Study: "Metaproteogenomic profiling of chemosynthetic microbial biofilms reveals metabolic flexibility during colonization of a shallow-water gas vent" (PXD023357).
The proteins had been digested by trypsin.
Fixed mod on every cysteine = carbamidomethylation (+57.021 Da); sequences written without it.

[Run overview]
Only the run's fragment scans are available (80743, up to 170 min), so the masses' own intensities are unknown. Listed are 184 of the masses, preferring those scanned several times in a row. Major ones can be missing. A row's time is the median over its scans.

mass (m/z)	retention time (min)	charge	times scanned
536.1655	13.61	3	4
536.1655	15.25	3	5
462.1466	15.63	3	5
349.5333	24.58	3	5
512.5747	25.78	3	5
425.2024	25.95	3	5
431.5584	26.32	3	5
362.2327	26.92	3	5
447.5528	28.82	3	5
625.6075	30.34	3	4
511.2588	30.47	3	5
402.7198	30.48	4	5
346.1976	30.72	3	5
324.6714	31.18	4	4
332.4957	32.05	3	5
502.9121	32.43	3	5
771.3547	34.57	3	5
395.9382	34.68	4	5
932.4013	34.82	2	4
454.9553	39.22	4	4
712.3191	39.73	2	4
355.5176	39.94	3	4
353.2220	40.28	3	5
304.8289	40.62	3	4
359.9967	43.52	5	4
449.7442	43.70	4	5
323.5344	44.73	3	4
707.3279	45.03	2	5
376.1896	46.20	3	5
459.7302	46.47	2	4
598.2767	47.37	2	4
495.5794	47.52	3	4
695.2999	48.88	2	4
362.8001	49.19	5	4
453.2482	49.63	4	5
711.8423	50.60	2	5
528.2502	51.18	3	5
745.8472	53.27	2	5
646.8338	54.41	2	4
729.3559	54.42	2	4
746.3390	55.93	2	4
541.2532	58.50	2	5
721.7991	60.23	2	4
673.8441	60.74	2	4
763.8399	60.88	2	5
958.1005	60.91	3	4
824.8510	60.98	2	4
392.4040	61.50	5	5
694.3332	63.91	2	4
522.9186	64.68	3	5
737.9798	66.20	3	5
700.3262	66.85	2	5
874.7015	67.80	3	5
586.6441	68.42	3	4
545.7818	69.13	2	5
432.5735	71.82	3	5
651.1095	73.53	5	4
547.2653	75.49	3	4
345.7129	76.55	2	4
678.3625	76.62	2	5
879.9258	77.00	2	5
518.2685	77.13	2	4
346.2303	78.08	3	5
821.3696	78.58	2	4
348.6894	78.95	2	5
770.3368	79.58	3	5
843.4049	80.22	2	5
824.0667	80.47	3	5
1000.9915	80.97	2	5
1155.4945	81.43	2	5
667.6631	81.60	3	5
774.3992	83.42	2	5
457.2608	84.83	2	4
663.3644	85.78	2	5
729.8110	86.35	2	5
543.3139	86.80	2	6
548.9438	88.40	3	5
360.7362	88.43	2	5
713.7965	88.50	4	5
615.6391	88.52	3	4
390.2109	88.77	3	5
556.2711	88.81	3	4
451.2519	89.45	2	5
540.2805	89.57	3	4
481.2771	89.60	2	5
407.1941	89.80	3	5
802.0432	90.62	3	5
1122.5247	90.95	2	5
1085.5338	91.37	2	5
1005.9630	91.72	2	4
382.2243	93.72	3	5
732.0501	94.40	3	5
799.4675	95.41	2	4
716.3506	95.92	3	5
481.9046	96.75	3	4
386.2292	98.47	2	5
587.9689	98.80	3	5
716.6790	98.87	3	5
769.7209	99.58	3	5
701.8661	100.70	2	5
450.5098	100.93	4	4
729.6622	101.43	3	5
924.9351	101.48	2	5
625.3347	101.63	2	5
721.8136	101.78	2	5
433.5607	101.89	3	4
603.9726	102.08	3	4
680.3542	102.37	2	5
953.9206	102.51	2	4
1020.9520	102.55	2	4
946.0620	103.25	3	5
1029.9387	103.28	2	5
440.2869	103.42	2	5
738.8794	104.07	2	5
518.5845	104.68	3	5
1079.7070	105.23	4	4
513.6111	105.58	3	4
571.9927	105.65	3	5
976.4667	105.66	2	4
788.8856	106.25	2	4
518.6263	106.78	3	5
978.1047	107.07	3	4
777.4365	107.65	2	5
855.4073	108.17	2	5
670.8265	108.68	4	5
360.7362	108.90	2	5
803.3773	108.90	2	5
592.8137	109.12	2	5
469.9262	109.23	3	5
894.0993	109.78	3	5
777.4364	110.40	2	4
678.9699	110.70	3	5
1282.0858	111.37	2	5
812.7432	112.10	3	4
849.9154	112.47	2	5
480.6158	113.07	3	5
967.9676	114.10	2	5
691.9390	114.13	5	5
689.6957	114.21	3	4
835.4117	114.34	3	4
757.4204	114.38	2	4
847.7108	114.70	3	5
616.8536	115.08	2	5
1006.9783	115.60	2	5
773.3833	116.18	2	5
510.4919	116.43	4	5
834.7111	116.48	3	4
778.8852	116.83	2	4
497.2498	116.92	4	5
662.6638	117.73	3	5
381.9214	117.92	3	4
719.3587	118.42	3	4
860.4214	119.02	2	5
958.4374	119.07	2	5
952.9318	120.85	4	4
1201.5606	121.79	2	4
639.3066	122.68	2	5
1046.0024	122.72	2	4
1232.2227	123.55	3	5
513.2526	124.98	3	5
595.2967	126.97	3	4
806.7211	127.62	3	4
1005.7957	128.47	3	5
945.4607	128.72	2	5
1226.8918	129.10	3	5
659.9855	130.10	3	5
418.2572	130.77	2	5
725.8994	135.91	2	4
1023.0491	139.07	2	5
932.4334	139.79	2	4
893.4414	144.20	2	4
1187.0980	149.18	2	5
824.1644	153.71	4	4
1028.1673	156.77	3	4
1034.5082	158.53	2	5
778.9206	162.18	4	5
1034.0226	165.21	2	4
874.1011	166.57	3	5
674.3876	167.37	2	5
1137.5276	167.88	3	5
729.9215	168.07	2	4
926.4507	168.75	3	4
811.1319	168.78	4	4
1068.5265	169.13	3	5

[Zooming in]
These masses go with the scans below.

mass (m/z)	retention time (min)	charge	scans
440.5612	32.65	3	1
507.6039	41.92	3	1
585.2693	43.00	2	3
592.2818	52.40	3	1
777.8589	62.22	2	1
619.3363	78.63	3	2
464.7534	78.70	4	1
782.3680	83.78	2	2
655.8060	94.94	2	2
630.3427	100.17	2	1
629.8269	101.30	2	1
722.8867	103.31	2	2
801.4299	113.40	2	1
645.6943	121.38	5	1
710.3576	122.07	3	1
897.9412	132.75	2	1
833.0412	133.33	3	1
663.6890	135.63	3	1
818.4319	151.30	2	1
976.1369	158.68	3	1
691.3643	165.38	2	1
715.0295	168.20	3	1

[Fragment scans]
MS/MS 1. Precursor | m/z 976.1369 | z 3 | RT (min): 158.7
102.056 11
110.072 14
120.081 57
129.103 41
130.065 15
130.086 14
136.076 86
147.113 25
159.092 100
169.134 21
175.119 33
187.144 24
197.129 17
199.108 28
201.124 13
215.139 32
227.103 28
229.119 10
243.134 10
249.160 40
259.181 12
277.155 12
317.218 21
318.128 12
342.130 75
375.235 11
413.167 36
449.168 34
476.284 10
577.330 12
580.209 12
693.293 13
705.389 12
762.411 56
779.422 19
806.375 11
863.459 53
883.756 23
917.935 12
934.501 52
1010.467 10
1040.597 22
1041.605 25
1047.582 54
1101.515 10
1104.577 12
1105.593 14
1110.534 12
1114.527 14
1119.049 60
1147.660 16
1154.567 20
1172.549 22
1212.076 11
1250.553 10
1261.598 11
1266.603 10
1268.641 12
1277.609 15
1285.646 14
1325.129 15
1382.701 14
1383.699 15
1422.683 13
Peak annotations:
  159.092 immonium W
  762.411 y(7)
  1047.582 y(10)
  863.459 y(8)
  934.501 y(9)
  449.168 b(3)
  175.119 y(1)
  693.293 b(5)
  580.209 b(4)
  705.389 y(6)
  577.330 y(5)
  806.375 b(6)
  102.056 immonium E
  375.235 y(3)
  476.284 y(4)
First choice: MMWMILQAEEAEDW[Oxidation]VIATGQTTTVR (0.90)

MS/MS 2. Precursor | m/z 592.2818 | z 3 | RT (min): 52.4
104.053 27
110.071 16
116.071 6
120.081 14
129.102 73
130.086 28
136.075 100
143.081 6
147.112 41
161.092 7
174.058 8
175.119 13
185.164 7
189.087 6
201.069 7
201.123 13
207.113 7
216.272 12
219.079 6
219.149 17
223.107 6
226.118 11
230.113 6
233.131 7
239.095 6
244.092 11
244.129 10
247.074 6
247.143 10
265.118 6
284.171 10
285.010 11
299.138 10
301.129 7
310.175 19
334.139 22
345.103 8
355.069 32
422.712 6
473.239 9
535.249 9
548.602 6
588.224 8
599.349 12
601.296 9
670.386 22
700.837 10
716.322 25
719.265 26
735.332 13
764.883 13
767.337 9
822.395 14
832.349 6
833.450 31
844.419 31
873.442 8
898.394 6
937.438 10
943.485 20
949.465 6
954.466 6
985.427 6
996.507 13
Peak annotations:
  136.075 immonium Y
  129.102 y(1)-H2O
  147.112 y(1)
  844.419 y(6)
  130.086 y(1)-NH3
  104.053 immonium M
  719.265 b(6)
  716.322 y(5)
  943.485 y(7)
  310.175 y(2)
  822.395 y(13)²⁺
  764.883 y(12)²⁺
  244.092 internal DQ
  244.129 internal DK
  700.837 y(11)²⁺
  601.296 y(4)
  535.249 internal KDQY
  473.239 y(3)
  345.103 internal DND
  422.712 y(6)²⁺
  247.074 b(2)
  832.349 b(7)
  219.079 a(2)
  548.602 y(13)³⁺
First choice: MDKDNDIVKDQYYK (0.99)

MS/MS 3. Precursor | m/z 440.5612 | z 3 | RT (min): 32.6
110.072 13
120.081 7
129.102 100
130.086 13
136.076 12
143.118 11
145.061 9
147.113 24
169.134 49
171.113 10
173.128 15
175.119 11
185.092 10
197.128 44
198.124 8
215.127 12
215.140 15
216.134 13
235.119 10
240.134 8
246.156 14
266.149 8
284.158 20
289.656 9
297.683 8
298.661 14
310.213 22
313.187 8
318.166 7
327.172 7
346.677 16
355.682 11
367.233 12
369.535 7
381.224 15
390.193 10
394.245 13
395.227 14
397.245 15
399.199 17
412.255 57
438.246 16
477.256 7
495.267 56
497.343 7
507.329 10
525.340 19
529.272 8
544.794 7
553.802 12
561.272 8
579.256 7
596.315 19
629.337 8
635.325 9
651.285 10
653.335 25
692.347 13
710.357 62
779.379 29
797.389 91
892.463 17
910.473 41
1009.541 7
Peak annotations:
  779.379 y(7)
  596.315 y(11)²⁺
  892.463 y(8)
  346.677 y(6)²⁺
  692.347 y(6)
  175.119 y(1)
  390.193 y(7)²⁺
  635.325 y(5)
  289.656 y(4)²⁺
  561.272 y(4)-NH3
  313.187 b(3)
  318.166 y(5)²⁺
  120.081 immonium F
First choice: QLADLSGGQFQR (0.90)

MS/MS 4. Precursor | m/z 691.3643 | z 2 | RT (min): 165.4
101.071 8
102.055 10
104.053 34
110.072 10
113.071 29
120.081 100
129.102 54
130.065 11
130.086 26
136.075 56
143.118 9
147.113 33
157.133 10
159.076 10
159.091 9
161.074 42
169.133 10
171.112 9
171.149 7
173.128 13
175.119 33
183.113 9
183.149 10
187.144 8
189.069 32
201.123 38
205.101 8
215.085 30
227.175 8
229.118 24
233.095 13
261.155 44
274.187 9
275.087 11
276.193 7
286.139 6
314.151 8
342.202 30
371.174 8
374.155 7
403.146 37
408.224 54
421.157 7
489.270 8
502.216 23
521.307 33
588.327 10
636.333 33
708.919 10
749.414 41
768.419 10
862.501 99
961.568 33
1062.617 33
Peak annotations:
  120.081 immonium F
  862.501 y(7)
  408.224 y(3)
  129.102 y(1)-H2O
  261.155 y(2)
  161.074 a(2)
  749.414 y(6)
  201.123 internal TV
  403.146 b(4)-H2O
  104.053 immonium M
  147.113 y(1)
  961.568 y(8)
  1062.617 y(9)
  636.333 y(5)
  521.307 y(4)
  189.069 b(2)
  342.202 internal LLD
  215.085 internal MT-H2O
  130.086 y(1)-NH3
  229.118 internal LD
  502.216 b(5)-H2O
  173.128 internal TV-CO
  233.095 internal MT
  588.327 y(10)-H2O²⁺
  183.113 internal TV-H2O
  227.175 internal LL
  489.270 internal LDIF
  205.101 internal MT-CO
  421.157 b(4)
First choice: GMMTVLLDIFNK (0.99)

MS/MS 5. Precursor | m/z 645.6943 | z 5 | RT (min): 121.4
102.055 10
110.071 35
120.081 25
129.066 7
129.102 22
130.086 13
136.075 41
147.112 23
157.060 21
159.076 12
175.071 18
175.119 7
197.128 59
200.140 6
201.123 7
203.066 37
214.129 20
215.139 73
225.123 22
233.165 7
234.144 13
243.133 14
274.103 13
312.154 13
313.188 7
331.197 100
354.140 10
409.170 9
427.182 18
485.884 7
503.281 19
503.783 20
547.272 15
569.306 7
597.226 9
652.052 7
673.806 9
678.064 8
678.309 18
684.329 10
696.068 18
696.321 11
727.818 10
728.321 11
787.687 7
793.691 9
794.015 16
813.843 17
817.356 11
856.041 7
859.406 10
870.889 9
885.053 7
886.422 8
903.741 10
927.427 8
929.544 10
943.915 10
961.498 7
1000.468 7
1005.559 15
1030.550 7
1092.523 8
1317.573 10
Peak annotations: none made
First choice: no reliable match

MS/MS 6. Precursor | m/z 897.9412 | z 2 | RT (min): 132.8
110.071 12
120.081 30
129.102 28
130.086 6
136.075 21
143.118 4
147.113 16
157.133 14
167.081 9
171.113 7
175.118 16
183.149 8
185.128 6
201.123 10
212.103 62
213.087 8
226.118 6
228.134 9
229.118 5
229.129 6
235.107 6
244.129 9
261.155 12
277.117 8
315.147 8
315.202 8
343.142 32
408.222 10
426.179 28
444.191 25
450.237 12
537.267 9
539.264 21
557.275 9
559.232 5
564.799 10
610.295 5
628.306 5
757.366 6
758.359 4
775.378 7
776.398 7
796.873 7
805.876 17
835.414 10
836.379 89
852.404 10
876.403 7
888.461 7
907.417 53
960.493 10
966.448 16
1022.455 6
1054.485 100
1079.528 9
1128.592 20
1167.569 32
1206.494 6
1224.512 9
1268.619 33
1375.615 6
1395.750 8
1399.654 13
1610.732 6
Peak annotations:
  1054.485 y(10)
  836.379 y(8)
  212.103 internal PN
  907.417 y(9)
  1268.619 y(12)
  1167.569 y(11)
  343.142 internal PNM
  120.081 immonium F
  129.102 y(1)-H2O
  444.191 internal PNMT
  805.876 y(15)²⁺
  147.113 y(1)
  157.133 a(2)
  1399.654 y(13)
  450.237 y(4)
  557.275 internal PNMTI
  888.461 b(8)
  796.873 y(15)-H2O²⁺
  130.086 y(1)-NH3
  185.128 b(2)
  559.232 internal PSSN[Deamidated]AT
  610.295 b(6)-H2O
  628.306 b(6)
First choice: AIPNMTIFAPSSN[Deamidated]ATMK (0.95)

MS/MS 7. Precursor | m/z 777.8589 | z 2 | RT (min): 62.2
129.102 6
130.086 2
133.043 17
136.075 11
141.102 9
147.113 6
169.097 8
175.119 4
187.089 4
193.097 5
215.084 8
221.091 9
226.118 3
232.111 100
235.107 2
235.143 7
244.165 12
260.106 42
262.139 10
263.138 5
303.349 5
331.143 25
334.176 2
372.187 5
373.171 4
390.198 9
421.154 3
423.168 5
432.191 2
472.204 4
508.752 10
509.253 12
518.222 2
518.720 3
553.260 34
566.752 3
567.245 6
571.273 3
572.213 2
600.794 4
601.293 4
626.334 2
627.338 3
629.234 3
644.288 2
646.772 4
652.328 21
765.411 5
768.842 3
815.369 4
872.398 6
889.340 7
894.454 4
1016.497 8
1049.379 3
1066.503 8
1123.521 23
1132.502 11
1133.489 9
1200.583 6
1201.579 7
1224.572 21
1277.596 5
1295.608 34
Peak annotations:
  232.111 a(2)
  260.106 b(2)
  553.260 y(4)
  1295.608 y(12)
  331.143 b(3)
  1123.521 y(10)
  652.328 y(5)
  1224.572 y(11)
  133.043 a(1)
  136.075 immonium Y
  262.139 y(2)
  390.198 y(3)
  1066.503 y(9)
  235.143 internal VY-CO
  147.113 y(1)
  129.102 y(1)-H2O
  765.411 y(6)
  263.138 internal VY
  1277.596 y(12)-H2O
  372.187 y(3)-H2O
  373.171 y(3)-NH3
  894.454 y(7)
  130.086 y(1)-NH3
  432.191 b(4)
First choice: CVATGGDEIVYQDK (0.99)

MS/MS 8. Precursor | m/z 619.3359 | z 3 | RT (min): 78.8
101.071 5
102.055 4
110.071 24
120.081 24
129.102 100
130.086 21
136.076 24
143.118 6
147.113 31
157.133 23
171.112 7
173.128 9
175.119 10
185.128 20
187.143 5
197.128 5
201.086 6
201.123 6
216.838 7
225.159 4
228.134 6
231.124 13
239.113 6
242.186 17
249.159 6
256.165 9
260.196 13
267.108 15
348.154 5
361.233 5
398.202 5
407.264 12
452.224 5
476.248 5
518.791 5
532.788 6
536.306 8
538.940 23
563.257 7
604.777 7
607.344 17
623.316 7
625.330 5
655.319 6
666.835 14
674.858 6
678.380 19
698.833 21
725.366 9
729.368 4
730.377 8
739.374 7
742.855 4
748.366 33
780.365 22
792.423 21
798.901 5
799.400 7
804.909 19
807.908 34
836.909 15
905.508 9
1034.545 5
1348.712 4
Peak annotations:
  129.102 y(1)-H2O
  807.908 y(14)²⁺
  147.113 y(1)
  120.081 immonium F
  110.071 immonium H
  538.940 y(14)³⁺
  792.423 y(7)
  130.086 y(1)-NH3
  678.380 y(6)
  607.344 y(5)
  242.186 b(2)
  260.196 y(2)
  407.264 y(3)
  725.366 b(13)²⁺
  905.508 y(8)
  536.306 y(4)
  730.377 y(13)-H2O²⁺
  739.374 y(13)²⁺
  799.400 y(14)-NH3²⁺
  674.858 y(12)²⁺
  532.788 b(9)²⁺
  1034.545 y(9)
  476.248 b(8)²⁺
  452.224 internal KHEG
  361.233 b(3)-H2O
  798.901 b(14)²⁺
  625.330 b(11)²⁺
  348.154 internal AQ[Deamidated]F
  1348.712 y(12)
  102.055 immonium E
  225.159 b(2)-NH3
First choice: LKHEGKEELNAAQ[Deamidated]FLK (0.99)

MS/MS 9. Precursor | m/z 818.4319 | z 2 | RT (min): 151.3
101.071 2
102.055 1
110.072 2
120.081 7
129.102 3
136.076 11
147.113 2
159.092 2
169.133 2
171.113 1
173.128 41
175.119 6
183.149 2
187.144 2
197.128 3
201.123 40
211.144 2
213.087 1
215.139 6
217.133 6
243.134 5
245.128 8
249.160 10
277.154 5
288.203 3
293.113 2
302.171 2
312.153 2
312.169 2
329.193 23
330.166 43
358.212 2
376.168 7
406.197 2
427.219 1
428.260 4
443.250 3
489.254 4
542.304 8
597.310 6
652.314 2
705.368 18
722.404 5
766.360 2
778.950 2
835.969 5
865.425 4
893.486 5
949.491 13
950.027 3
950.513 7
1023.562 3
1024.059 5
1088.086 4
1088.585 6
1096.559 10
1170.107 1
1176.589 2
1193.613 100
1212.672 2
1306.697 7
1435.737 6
Peak annotations: none made
First choice: no confident match

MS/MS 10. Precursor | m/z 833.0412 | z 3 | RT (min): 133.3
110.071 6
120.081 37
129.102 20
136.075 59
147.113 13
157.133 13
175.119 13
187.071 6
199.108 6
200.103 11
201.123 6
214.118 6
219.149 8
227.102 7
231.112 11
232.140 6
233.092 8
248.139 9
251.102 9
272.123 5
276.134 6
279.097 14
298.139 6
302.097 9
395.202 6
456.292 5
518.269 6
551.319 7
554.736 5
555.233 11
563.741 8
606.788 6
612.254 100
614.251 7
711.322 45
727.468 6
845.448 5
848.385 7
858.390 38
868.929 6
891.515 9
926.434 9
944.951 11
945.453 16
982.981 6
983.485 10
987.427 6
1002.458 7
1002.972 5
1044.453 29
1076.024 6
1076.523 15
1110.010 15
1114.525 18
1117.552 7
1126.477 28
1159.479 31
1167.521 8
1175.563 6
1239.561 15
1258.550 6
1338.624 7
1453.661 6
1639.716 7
Peak annotations:
  612.254 y(5)
  136.075 immonium Y
  711.322 y(6)
  858.390 y(7)
  120.081 immonium F
  1159.479 y(10)
  1044.453 y(9)
  1126.477 b(9)
  945.453 y(16)²⁺+i
  1239.561 b(10)
  1110.010 y(19)²⁺
  279.097 b(2)
  175.119 y(1)
  555.233 y(4)
  944.951 y(16)²⁺
  302.097 internal DGE
  251.102 a(2)
  1167.521 y(20)²⁺
  563.741 b(9)²⁺
  1338.624 b(11)
  1639.716 b(14)
  1002.458 y(17)²⁺
  987.427 y(8)
  1453.661 b(12)
  518.269 internal DFRV
  1258.550 y(11)
  395.202 y(3)
  232.140 y(2)
  187.071 internal GE
  554.736 b(9)-H2O²⁺
  272.123 internal VDG
First choice: YDNTDFRVDIVDGEFVGCYGR (0.99)

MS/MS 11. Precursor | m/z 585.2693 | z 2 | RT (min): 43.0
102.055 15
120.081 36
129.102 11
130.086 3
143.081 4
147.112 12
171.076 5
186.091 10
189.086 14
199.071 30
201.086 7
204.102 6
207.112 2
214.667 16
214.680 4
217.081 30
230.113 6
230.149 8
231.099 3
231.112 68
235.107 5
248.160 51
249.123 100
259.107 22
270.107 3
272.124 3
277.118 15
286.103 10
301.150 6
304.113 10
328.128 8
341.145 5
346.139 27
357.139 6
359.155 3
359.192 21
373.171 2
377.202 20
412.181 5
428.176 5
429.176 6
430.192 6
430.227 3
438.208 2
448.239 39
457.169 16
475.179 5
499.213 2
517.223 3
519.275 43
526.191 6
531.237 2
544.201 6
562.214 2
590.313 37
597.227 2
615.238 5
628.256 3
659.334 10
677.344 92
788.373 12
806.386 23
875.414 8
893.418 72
Peak annotations:
  249.123 a(2)
  677.344 y(7)
  893.418 y(9)
  248.160 y(2)
  519.275 y(5)
  448.239 y(4)
  590.313 y(6)
  120.081 immonium F
  217.081 internal SE
  199.071 internal SE-H2O
  346.139 b(3)-H2O
  806.386 y(8)
  259.107 b(2)-H2O
  359.192 y(3)-H2O
  377.202 y(3)
  102.055 a(1)
  277.118 b(2)
  189.086 internal SE-CO
  788.373 y(8)-H2O
  147.112 y(1)
  129.102 y(1)-H2O
  304.113 internal SES
  286.103 internal SES-H2O
  659.334 y(7)-H2O
  875.414 y(9)-H2O
  230.149 y(2)-H2O
  201.086 internal AE
  230.113 internal SAA
  301.150 internal SAAA
  235.107 internal FS
  475.179 b(4)-H2O
  143.081 internal AA
  359.155 internal ESAA
  430.227 y(4)-H2O
  272.124 internal AAE
  130.086 y(1)-NH3
  231.099 internal ET
  438.208 y(9)-H2O²⁺
  373.171 internal AAET
  207.112 internal FS-CO
  562.214 b(5)-H2O
First choice: EFSESAAAETK (0.99)

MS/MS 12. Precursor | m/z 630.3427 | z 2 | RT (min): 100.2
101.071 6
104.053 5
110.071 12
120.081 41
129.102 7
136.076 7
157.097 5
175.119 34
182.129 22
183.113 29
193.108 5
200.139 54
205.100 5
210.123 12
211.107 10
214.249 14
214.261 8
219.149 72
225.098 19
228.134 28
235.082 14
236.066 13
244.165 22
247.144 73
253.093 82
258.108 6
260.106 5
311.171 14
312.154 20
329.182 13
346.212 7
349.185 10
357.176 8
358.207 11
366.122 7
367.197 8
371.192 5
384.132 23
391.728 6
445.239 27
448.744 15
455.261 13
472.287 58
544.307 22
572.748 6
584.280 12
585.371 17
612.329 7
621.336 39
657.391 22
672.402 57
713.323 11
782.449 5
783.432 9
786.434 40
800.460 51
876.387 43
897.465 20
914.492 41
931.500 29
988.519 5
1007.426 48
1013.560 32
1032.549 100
Peak annotations:
  1032.549 y(9)
  472.287 y(4)
  672.402 y(6)
  200.139 a(2)
  800.460 y(7)
  621.336 precursor-H2O²⁺
  175.119 y(1)
  931.500 y(8)
  228.134 b(2)
  312.154 b(3)-NH3
  585.371 y(5)
  311.171 b(3)-H2O
  455.261 y(4)-NH3
  329.182 b(3)
  210.123 b(2)-H2O
  358.207 y(3)-NH3
  211.107 b(2)-NH3
  783.432 y(7)-NH3
  101.071 a(1)
  391.728 y(7)-H2O²⁺
  260.106 internal MQ
  104.053 immonium M
  782.449 y(7)-H2O
First choice: QVTMQSLPSIR (0.99)

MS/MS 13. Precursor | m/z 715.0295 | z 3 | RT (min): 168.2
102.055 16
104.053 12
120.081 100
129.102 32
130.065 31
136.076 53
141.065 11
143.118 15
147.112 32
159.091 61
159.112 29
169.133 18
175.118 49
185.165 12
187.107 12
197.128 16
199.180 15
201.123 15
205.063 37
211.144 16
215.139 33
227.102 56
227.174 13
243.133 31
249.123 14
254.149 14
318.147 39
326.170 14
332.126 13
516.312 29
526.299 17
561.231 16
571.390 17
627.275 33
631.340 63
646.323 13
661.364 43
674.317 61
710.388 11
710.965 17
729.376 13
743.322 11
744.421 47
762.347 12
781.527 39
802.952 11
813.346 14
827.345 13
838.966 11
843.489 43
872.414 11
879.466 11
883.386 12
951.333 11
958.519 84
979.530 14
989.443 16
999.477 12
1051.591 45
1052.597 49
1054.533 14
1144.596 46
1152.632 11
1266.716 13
Peak annotations:
  958.519 y(8)
  631.340 y(5)
  159.091 immonium W
  674.317 b(6)
  175.118 y(1)
  744.421 y(6)
  1144.596 y(9)
  843.489 y(7)
  627.275 internal PEVWD
  516.312 y(4)
  102.055 immonium E
  561.231 b(5)
  326.170 internal PEV
  646.323 a(6)
  104.053 immonium M
  883.386 b(8)-NH3
  999.477 b(9)
First choice: M[Oxidation]VEQGLPEVWDVLDEVIR (0.99)

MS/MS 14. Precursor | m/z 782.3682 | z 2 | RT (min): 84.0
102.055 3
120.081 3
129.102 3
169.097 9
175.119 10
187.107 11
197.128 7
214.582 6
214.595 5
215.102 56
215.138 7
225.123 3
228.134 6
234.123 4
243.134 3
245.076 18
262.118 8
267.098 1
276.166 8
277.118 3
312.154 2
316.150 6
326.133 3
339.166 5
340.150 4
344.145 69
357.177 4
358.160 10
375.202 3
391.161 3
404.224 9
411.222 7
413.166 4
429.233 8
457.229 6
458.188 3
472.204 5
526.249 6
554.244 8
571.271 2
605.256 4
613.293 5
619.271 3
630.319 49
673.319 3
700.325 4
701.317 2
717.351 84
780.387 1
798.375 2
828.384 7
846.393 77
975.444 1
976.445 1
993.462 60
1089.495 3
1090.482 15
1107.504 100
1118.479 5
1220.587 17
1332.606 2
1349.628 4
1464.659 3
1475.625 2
Peak annotations:
  1107.504 y(9)
  846.393 y(7)
  344.145 b(3)
  993.462 y(8)
  215.102 b(2)
  630.319 y(5)
  245.076 internal DE
  1220.587 y(10)
  1090.482 y(9)-NH3
  187.107 a(2)
  175.119 y(1)
  358.160 internal DEI
  554.244 b(5)-NH3
  262.118 internal NF
  276.166 y(2)
  429.233 a(4)
  215.138 internal EI-CO
  828.384 y(7)-H2O
  228.134 internal IN
  457.229 b(4)
  316.150 a(3)
  339.166 internal EIN-H2O
  613.293 y(5)-NH3
  472.204 internal DEIN
  340.150 internal DEI-H2O
  700.325 b(6)-H2O
  234.123 internal NF-CO
  1349.628 y(11)
  357.177 internal EIN
  243.134 internal EI
  102.055 immonium E
  1089.495 y(9)-H2O
  375.202 internal INF
  326.133 b(3)-H2O
  120.081 immonium F
  225.123 internal EI-H2O
  1464.659 y(12)
  701.317 b(6)-NH3
  1332.606 y(11)-NH3
  571.271 b(5)
  976.445 y(8)-H2O+i
  975.444 y(8)-H2O
First choice: VDEINFDTPE[Methyl]NTR (0.45) or VDEINFD[Methyl]TPENTR (0.10)
Positional isomers that this scan does not fully resolve.

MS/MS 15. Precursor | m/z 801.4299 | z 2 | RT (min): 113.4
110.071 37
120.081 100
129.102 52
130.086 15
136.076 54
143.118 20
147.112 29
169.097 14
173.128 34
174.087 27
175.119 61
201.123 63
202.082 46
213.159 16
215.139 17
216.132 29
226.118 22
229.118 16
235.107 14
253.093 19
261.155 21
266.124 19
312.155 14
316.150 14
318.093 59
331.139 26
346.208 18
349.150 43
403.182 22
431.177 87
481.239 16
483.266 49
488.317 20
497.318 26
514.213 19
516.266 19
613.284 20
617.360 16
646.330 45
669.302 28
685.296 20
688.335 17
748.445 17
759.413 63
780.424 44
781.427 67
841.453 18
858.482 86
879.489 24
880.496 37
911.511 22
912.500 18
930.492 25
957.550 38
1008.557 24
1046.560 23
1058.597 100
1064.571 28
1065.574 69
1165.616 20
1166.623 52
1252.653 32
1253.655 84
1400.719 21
Peak annotations:
  1058.597 y(9)
  431.177 b(4)
  858.482 y(7)
  201.123 b(2)
  759.413 y(6)
  318.093 internal SDD
  136.076 immonium Y
  129.102 y(1)-H2O
  483.266 y(4)
  646.330 y(5)
  957.550 y(8)
  110.071 immonium H
  173.128 a(2)
  147.112 y(1)
  403.182 a(4)
  841.453 y(7)-NH3
  346.208 y(3)
  130.086 y(1)-NH3
  316.150 b(3)
First choice: ISDDITVVLYHQAK (0.99)

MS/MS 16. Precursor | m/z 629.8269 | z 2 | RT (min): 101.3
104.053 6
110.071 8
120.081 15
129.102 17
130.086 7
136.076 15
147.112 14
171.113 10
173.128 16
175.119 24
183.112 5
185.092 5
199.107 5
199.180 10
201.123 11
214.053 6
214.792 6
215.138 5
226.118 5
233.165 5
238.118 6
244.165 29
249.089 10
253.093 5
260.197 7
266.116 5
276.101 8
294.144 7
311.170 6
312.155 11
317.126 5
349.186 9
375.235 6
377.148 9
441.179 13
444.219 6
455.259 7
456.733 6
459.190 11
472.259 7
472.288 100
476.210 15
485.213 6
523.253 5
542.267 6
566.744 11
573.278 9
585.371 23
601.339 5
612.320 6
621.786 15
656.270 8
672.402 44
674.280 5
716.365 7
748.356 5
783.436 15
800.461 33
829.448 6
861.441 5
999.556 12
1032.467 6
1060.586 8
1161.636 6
Against scan 12, the neutral mass is about 1.03 Da lighter. Recurring here: that scan's y(1), y(4), y(5), y(6) and y(7).
Peak annotations:
  472.288 y(4)
  672.402 y(6)
  800.461 y(7)
  175.119 y(1)
  585.371 y(5)
  173.128 internal VT-CO
  783.436 y(7)-NH3
  441.179 b(4)-H2O
  312.155 b(3)
  459.190 b(4)
  201.123 internal VT
  249.089 internal TM[Oxidation]
  377.148 internal TM[Oxidation]Q
  276.101 internal M[Oxidation]Q
  656.270 b(6)-H2O
  294.144 b(3)-H2O
  455.259 y(4)-NH3
  104.053 immonium M
  375.235 y(3)
  183.112 a(2)
  185.092 internal PS
  523.253 b(5)-CH4SO
  674.280 b(6)
First choice: [Gln->pyro-Glu]-QVTM[Oxidation]QSLPSIR (0.99)

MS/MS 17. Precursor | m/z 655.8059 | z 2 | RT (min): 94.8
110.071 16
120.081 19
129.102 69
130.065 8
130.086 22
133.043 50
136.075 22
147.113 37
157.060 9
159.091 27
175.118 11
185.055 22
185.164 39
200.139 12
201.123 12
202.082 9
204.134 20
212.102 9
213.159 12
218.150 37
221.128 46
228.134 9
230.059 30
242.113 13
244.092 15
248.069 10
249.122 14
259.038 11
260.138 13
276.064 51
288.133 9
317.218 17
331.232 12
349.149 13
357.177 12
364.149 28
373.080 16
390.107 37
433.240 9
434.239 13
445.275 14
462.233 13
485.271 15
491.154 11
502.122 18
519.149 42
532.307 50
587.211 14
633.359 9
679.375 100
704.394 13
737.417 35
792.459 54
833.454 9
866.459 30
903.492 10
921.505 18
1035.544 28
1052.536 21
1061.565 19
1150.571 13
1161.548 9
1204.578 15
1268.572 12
Peak annotations:
  679.375 y(6)
  129.102 y(1)-H2O
  792.459 y(7)
  276.064 b(2)
  133.043 a(1)
  532.307 y(5)
  519.149 b(4)
  218.150 y(2)
  390.107 b(3)
  147.113 y(1)
  1035.544 y(9)
  130.086 y(1)-NH3
  120.081 immonium F
  502.122 b(4)-NH3
  921.505 y(8)
  373.080 b(3)-NH3
  244.092 internal NE
  445.275 y(4)
  349.149 internal FSN
  462.233 internal IFSN
  1150.571 y(10)
  357.177 internal NEI
  331.232 y(3)
  200.139 y(2)-H2O
  201.123 y(2)-NH3
  491.154 a(4)
  248.069 a(2)
  903.492 y(8)-H2O
  228.134 internal NI
  202.082 internal SN
First choice: CDNEIFSNIAK (0.99)

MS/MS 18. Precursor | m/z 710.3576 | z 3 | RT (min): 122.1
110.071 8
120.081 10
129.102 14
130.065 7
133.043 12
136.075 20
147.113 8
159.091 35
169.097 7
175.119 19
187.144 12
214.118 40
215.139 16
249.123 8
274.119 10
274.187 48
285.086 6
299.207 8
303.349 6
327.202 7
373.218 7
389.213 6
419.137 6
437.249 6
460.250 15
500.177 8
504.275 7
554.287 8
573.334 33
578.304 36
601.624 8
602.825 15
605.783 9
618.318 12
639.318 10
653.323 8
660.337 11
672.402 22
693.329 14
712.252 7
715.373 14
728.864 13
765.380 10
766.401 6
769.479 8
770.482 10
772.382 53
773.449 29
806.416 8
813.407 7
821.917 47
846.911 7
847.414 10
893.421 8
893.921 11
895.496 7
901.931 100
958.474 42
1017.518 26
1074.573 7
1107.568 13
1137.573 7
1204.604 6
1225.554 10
Peak annotations:
  901.931 y(15)²⁺
  772.382 y(13)²⁺
  821.917 y(14)²⁺
  958.474 y(16)²⁺
  214.118 b(3)
  578.304 y(5)
  175.119 y(1)
  460.250 y(8)²⁺
  602.825 y(10)²⁺
  693.329 y(6)
  728.864 y(12)²⁺
  133.043 immonium C(cam)
  893.921 y(15)-NH3²⁺+i
  660.337 y(11)²⁺
  120.081 immonium F
  639.318 y(16)³⁺
  274.119 internal IC
  605.783 b(11)²⁺
  299.207 a(4)
  653.323 b(12)-H2O²⁺
  806.416 y(7)
  893.421 y(15)-NH3²⁺
  110.071 immonium H
  813.407 y(14)-NH3²⁺
  327.202 b(4)
First choice: GGVICVSHDRELIDAFANR (0.99)

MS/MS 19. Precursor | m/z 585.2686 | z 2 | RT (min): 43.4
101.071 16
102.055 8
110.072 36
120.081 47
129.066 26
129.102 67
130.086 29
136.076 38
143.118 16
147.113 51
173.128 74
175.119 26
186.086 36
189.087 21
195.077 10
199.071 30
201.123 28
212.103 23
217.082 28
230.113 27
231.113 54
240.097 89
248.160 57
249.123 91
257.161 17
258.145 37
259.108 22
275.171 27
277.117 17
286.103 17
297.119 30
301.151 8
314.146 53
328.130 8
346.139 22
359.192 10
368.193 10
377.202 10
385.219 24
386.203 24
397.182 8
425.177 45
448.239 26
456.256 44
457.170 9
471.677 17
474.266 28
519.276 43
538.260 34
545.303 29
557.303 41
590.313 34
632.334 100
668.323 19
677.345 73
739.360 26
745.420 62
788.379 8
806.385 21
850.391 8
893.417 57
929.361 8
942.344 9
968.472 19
The same precursor as scan 11 and at about the same time. Shared peaks include scan 11's y(2), y(3), y(4), y(5), y(6), y(7), y(8) and y(9).
Peak annotations:
  249.123 a(2)
  677.345 y(7)
  129.102 y(1)-H2O
  893.417 y(9)
  248.160 y(2)
  147.113 y(1)
  120.081 immonium F
  519.276 y(5)
  590.313 y(6)
  130.086 y(1)-NH3
  230.113 internal SAA
  448.239 y(4)
  212.103 internal SAA-H2O
  259.108 b(2)-H2O
  346.139 b(3)-H2O
  806.385 y(8)
  277.117 b(2)
  377.202 y(3)
  359.192 y(3)-H2O
  102.055 a(1)
  301.151 internal SAAA
  788.379 y(8)-H2O
First choice: EFSESAAAETK (0.99)

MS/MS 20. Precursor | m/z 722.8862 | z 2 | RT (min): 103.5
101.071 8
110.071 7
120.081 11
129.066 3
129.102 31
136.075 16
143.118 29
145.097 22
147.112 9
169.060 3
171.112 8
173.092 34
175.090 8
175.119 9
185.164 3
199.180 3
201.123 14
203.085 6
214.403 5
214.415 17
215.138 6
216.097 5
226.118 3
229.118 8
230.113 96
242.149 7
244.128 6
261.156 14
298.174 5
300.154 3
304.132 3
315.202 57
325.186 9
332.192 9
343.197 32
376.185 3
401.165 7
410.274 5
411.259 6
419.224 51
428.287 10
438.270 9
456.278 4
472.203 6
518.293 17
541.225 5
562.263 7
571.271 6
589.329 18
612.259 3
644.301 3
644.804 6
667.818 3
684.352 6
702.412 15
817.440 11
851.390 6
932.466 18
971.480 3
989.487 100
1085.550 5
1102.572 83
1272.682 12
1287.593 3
Peak annotations:
  989.487 y(10)
  230.113 b(3)
  1102.572 y(11)
  315.202 a(4)
  419.224 y(4)
  173.092 b(2)
  343.197 b(4)
  129.102 y(1)-H2O
  143.118 internal GI-CO
  145.097 a(2)
  932.466 y(9)
  589.329 y(6)
  518.293 y(5)
  702.412 y(7)
  201.123 internal DL-CO
  261.156 y(2)
  1272.682 y(13)
  817.440 y(8)
  428.287 a(5)
  332.192 y(3)
  147.112 y(1)
  438.270 b(5)-H2O
  325.186 b(4)-H2O
  101.071 internal AG-CO
  171.112 internal GI
  229.118 internal DL
  401.165 internal LGDD
  242.149 internal AGI
  244.128 y(2)-NH3
  1085.550 y(11)-NH3
  456.278 b(5)
  971.480 y(10)-H2O
  300.154 internal DLA
  129.066 internal AG
First choice: TAGILGDDLAVSANK (0.99)

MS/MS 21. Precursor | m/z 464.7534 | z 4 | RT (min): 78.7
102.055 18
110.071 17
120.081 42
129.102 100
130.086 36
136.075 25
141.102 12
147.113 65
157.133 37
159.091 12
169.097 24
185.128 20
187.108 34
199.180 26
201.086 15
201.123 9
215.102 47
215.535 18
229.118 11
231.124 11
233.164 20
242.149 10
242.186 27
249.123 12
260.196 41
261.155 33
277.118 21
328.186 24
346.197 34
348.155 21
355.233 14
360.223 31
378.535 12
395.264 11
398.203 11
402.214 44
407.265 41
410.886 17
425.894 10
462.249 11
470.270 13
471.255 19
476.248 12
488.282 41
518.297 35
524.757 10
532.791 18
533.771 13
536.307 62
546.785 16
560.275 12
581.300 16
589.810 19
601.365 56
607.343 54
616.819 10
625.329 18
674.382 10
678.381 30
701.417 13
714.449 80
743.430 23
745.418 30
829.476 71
Same neutral mass as scan 8, in a different charge state and at about the same time. Shared peaks include scan 8's b(9)²⁺, b(11)²⁺, y(1), y(2), y(3), y(4), y(5) and y(6).
Peak annotations:
  129.102 y(1)-H2O
  147.113 y(1)
  536.307 y(4)
  607.343 y(5)
  120.081 immonium F
  407.265 y(3)
  260.196 y(2)
  130.086 y(1)-NH3
  518.297 y(4)-H2O
  678.381 y(6)
  242.186 b(2)
  348.155 internal AQ[Deamidated]F
  589.810 b(10)²⁺
  102.055 immonium E
  532.791 b(9)²⁺
  625.329 b(11)²⁺
  110.071 immonium H
  581.300 b(10)-NH3²⁺
  476.248 b(8)²⁺
  616.819 b(11)-NH3²⁺
First choice: LKHEGKEELNAAQ[Deamidated]FLK (0.99)

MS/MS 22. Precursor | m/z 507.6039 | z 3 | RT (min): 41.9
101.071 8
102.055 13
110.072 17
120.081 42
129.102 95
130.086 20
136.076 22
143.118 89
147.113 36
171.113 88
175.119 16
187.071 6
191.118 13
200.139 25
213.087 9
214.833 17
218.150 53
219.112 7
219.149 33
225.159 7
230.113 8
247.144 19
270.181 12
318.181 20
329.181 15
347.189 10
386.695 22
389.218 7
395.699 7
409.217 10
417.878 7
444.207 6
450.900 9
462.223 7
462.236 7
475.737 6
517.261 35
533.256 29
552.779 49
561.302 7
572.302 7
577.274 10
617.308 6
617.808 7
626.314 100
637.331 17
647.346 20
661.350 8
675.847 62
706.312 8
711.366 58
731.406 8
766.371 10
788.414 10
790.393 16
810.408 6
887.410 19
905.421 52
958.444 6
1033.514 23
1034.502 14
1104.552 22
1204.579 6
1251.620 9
Peak annotations:
  626.314 y(11)²⁺
  129.102 y(1)-H2O
  143.118 a(2)
  171.113 b(2)
  675.847 y(12)²⁺
  711.366 y(13)²⁺
  218.150 y(2)
  905.421 y(8)
  552.779 y(10)²⁺
  120.081 immonium F
  147.113 y(1)
  517.261 y(9)²⁺
  219.149 internal VF-CO
  533.256 y(5)
  200.139 y(2)-H2O
  1033.514 y(9)
  386.695 y(7)-H2O²⁺
  1104.552 y(10)
  318.181 internal AVF
  130.086 y(1)-NH3
  887.410 y(8)-H2O
  247.144 internal VF
  790.393 y(7)
  329.181 y(3)-H2O
  102.055 immonium E
  191.118 internal FA-CO
  270.181 b(3)
  347.189 y(3)
  1251.620 y(11)
  450.900 y(12)³⁺
  661.350 y(6)
  731.406 b(7)
  395.699 y(7)²⁺
  417.878 y(11)³⁺
  617.808 y(11)-H2O²⁺+i
  462.236 internal FAKD
  219.112 internal FA
  389.218 internal AVFA
  462.223 y(4)
  617.308 y(11)-H2O²⁺
  187.071 internal AD
  444.207 y(4)-H2O
First choice: VAVFAKDEKADEAK (0.99)

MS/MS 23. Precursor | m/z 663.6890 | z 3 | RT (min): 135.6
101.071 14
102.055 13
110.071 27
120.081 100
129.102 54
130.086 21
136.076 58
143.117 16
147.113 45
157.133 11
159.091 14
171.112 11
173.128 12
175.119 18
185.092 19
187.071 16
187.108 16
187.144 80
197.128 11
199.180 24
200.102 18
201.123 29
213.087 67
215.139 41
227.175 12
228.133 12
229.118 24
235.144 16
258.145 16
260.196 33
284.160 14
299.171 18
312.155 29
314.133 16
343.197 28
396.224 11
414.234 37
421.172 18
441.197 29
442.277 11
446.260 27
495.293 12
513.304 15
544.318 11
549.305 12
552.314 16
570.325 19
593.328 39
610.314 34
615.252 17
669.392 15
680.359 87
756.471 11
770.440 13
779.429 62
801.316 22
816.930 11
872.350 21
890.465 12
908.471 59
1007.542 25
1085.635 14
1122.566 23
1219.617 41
Peak annotations:
  120.081 immonium F
  680.359 y(6)
  187.144 a(2)
  213.087 internal PD
  779.429 y(7)
  908.471 y(8)
  129.102 y(1)-H2O
  147.113 y(1)
  215.139 b(2)
  1219.617 y(11)
  593.328 y(5)
  414.234 b(4)
  610.314 y(11)²⁺
  260.196 y(2)
  201.123 internal VT
  441.197 internal PDVE
  312.155 internal PDV
  343.197 b(3)
  446.260 y(4)
  1007.542 y(9)
  229.118 internal VE
  1122.566 y(10)
  130.086 y(1)-NH3
  185.092 internal PD-CO
  570.325 b(6)
  200.102 internal QA
  421.172 internal SFGE
  299.171 internal QAV
  552.314 b(6)-H2O
  187.071 internal GE
  314.133 internal TPD
  258.145 internal GVT
  187.108 internal VS
  143.117 internal AV-CO
  513.304 b(5)
  669.392 b(7)
  101.071 immonium Q
  102.055 immonium E
  770.440 b(8)
  228.133 internal AVG
  890.465 y(8)-H2O
  495.293 b(5)-H2O
  173.128 internal VT-CO
  197.128 b(2)-H2O
  171.112 internal AV
  396.224 b(4)-H2O
First choice: TIQAVGVTPDVEVSFGEIK (0.99)

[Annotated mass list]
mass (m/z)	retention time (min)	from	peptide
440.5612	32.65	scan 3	QLADLSGGQFQR
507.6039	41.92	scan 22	VAVFAKDEKADEAK
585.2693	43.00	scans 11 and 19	EFSESAAAETK
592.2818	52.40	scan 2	MDKDNDIVKDQYYK
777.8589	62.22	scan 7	CVATGGDEIVYQDK
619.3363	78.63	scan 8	LKHEGKEELNAAQ[Deamidated]FLK
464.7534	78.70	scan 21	LKHEGKEELNAAQ[Deamidated]FLK
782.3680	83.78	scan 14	VDEINFDTPE[Methyl]NTR (only a guess)
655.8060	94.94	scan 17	CDNEIFSNIAK
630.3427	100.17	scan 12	QVTMQSLPSIR
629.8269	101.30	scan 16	[Gln->pyro-Glu]-QVTM[Oxidation]QSLPSIR
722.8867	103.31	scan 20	TAGILGDDLAVSANK
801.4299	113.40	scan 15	ISDDITVVLYHQAK
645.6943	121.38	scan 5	unknown
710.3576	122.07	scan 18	GGVICVSHDRELIDAFANR
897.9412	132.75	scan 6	AIPNMTIFAPSSN[Deamidated]ATMK
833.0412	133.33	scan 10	YDNTDFRVDIVDGEFVGCYGR
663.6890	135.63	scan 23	TIQAVGVTPDVEVSFGEIK
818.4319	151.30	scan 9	unknown
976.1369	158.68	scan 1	MMWMILQAEEAEDW[Oxidation]VIATGQTTTVR
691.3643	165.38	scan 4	GMMTVLLDIFNK
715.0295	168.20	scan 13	M[Oxidation]VEQGLPEVWDVLDEVIR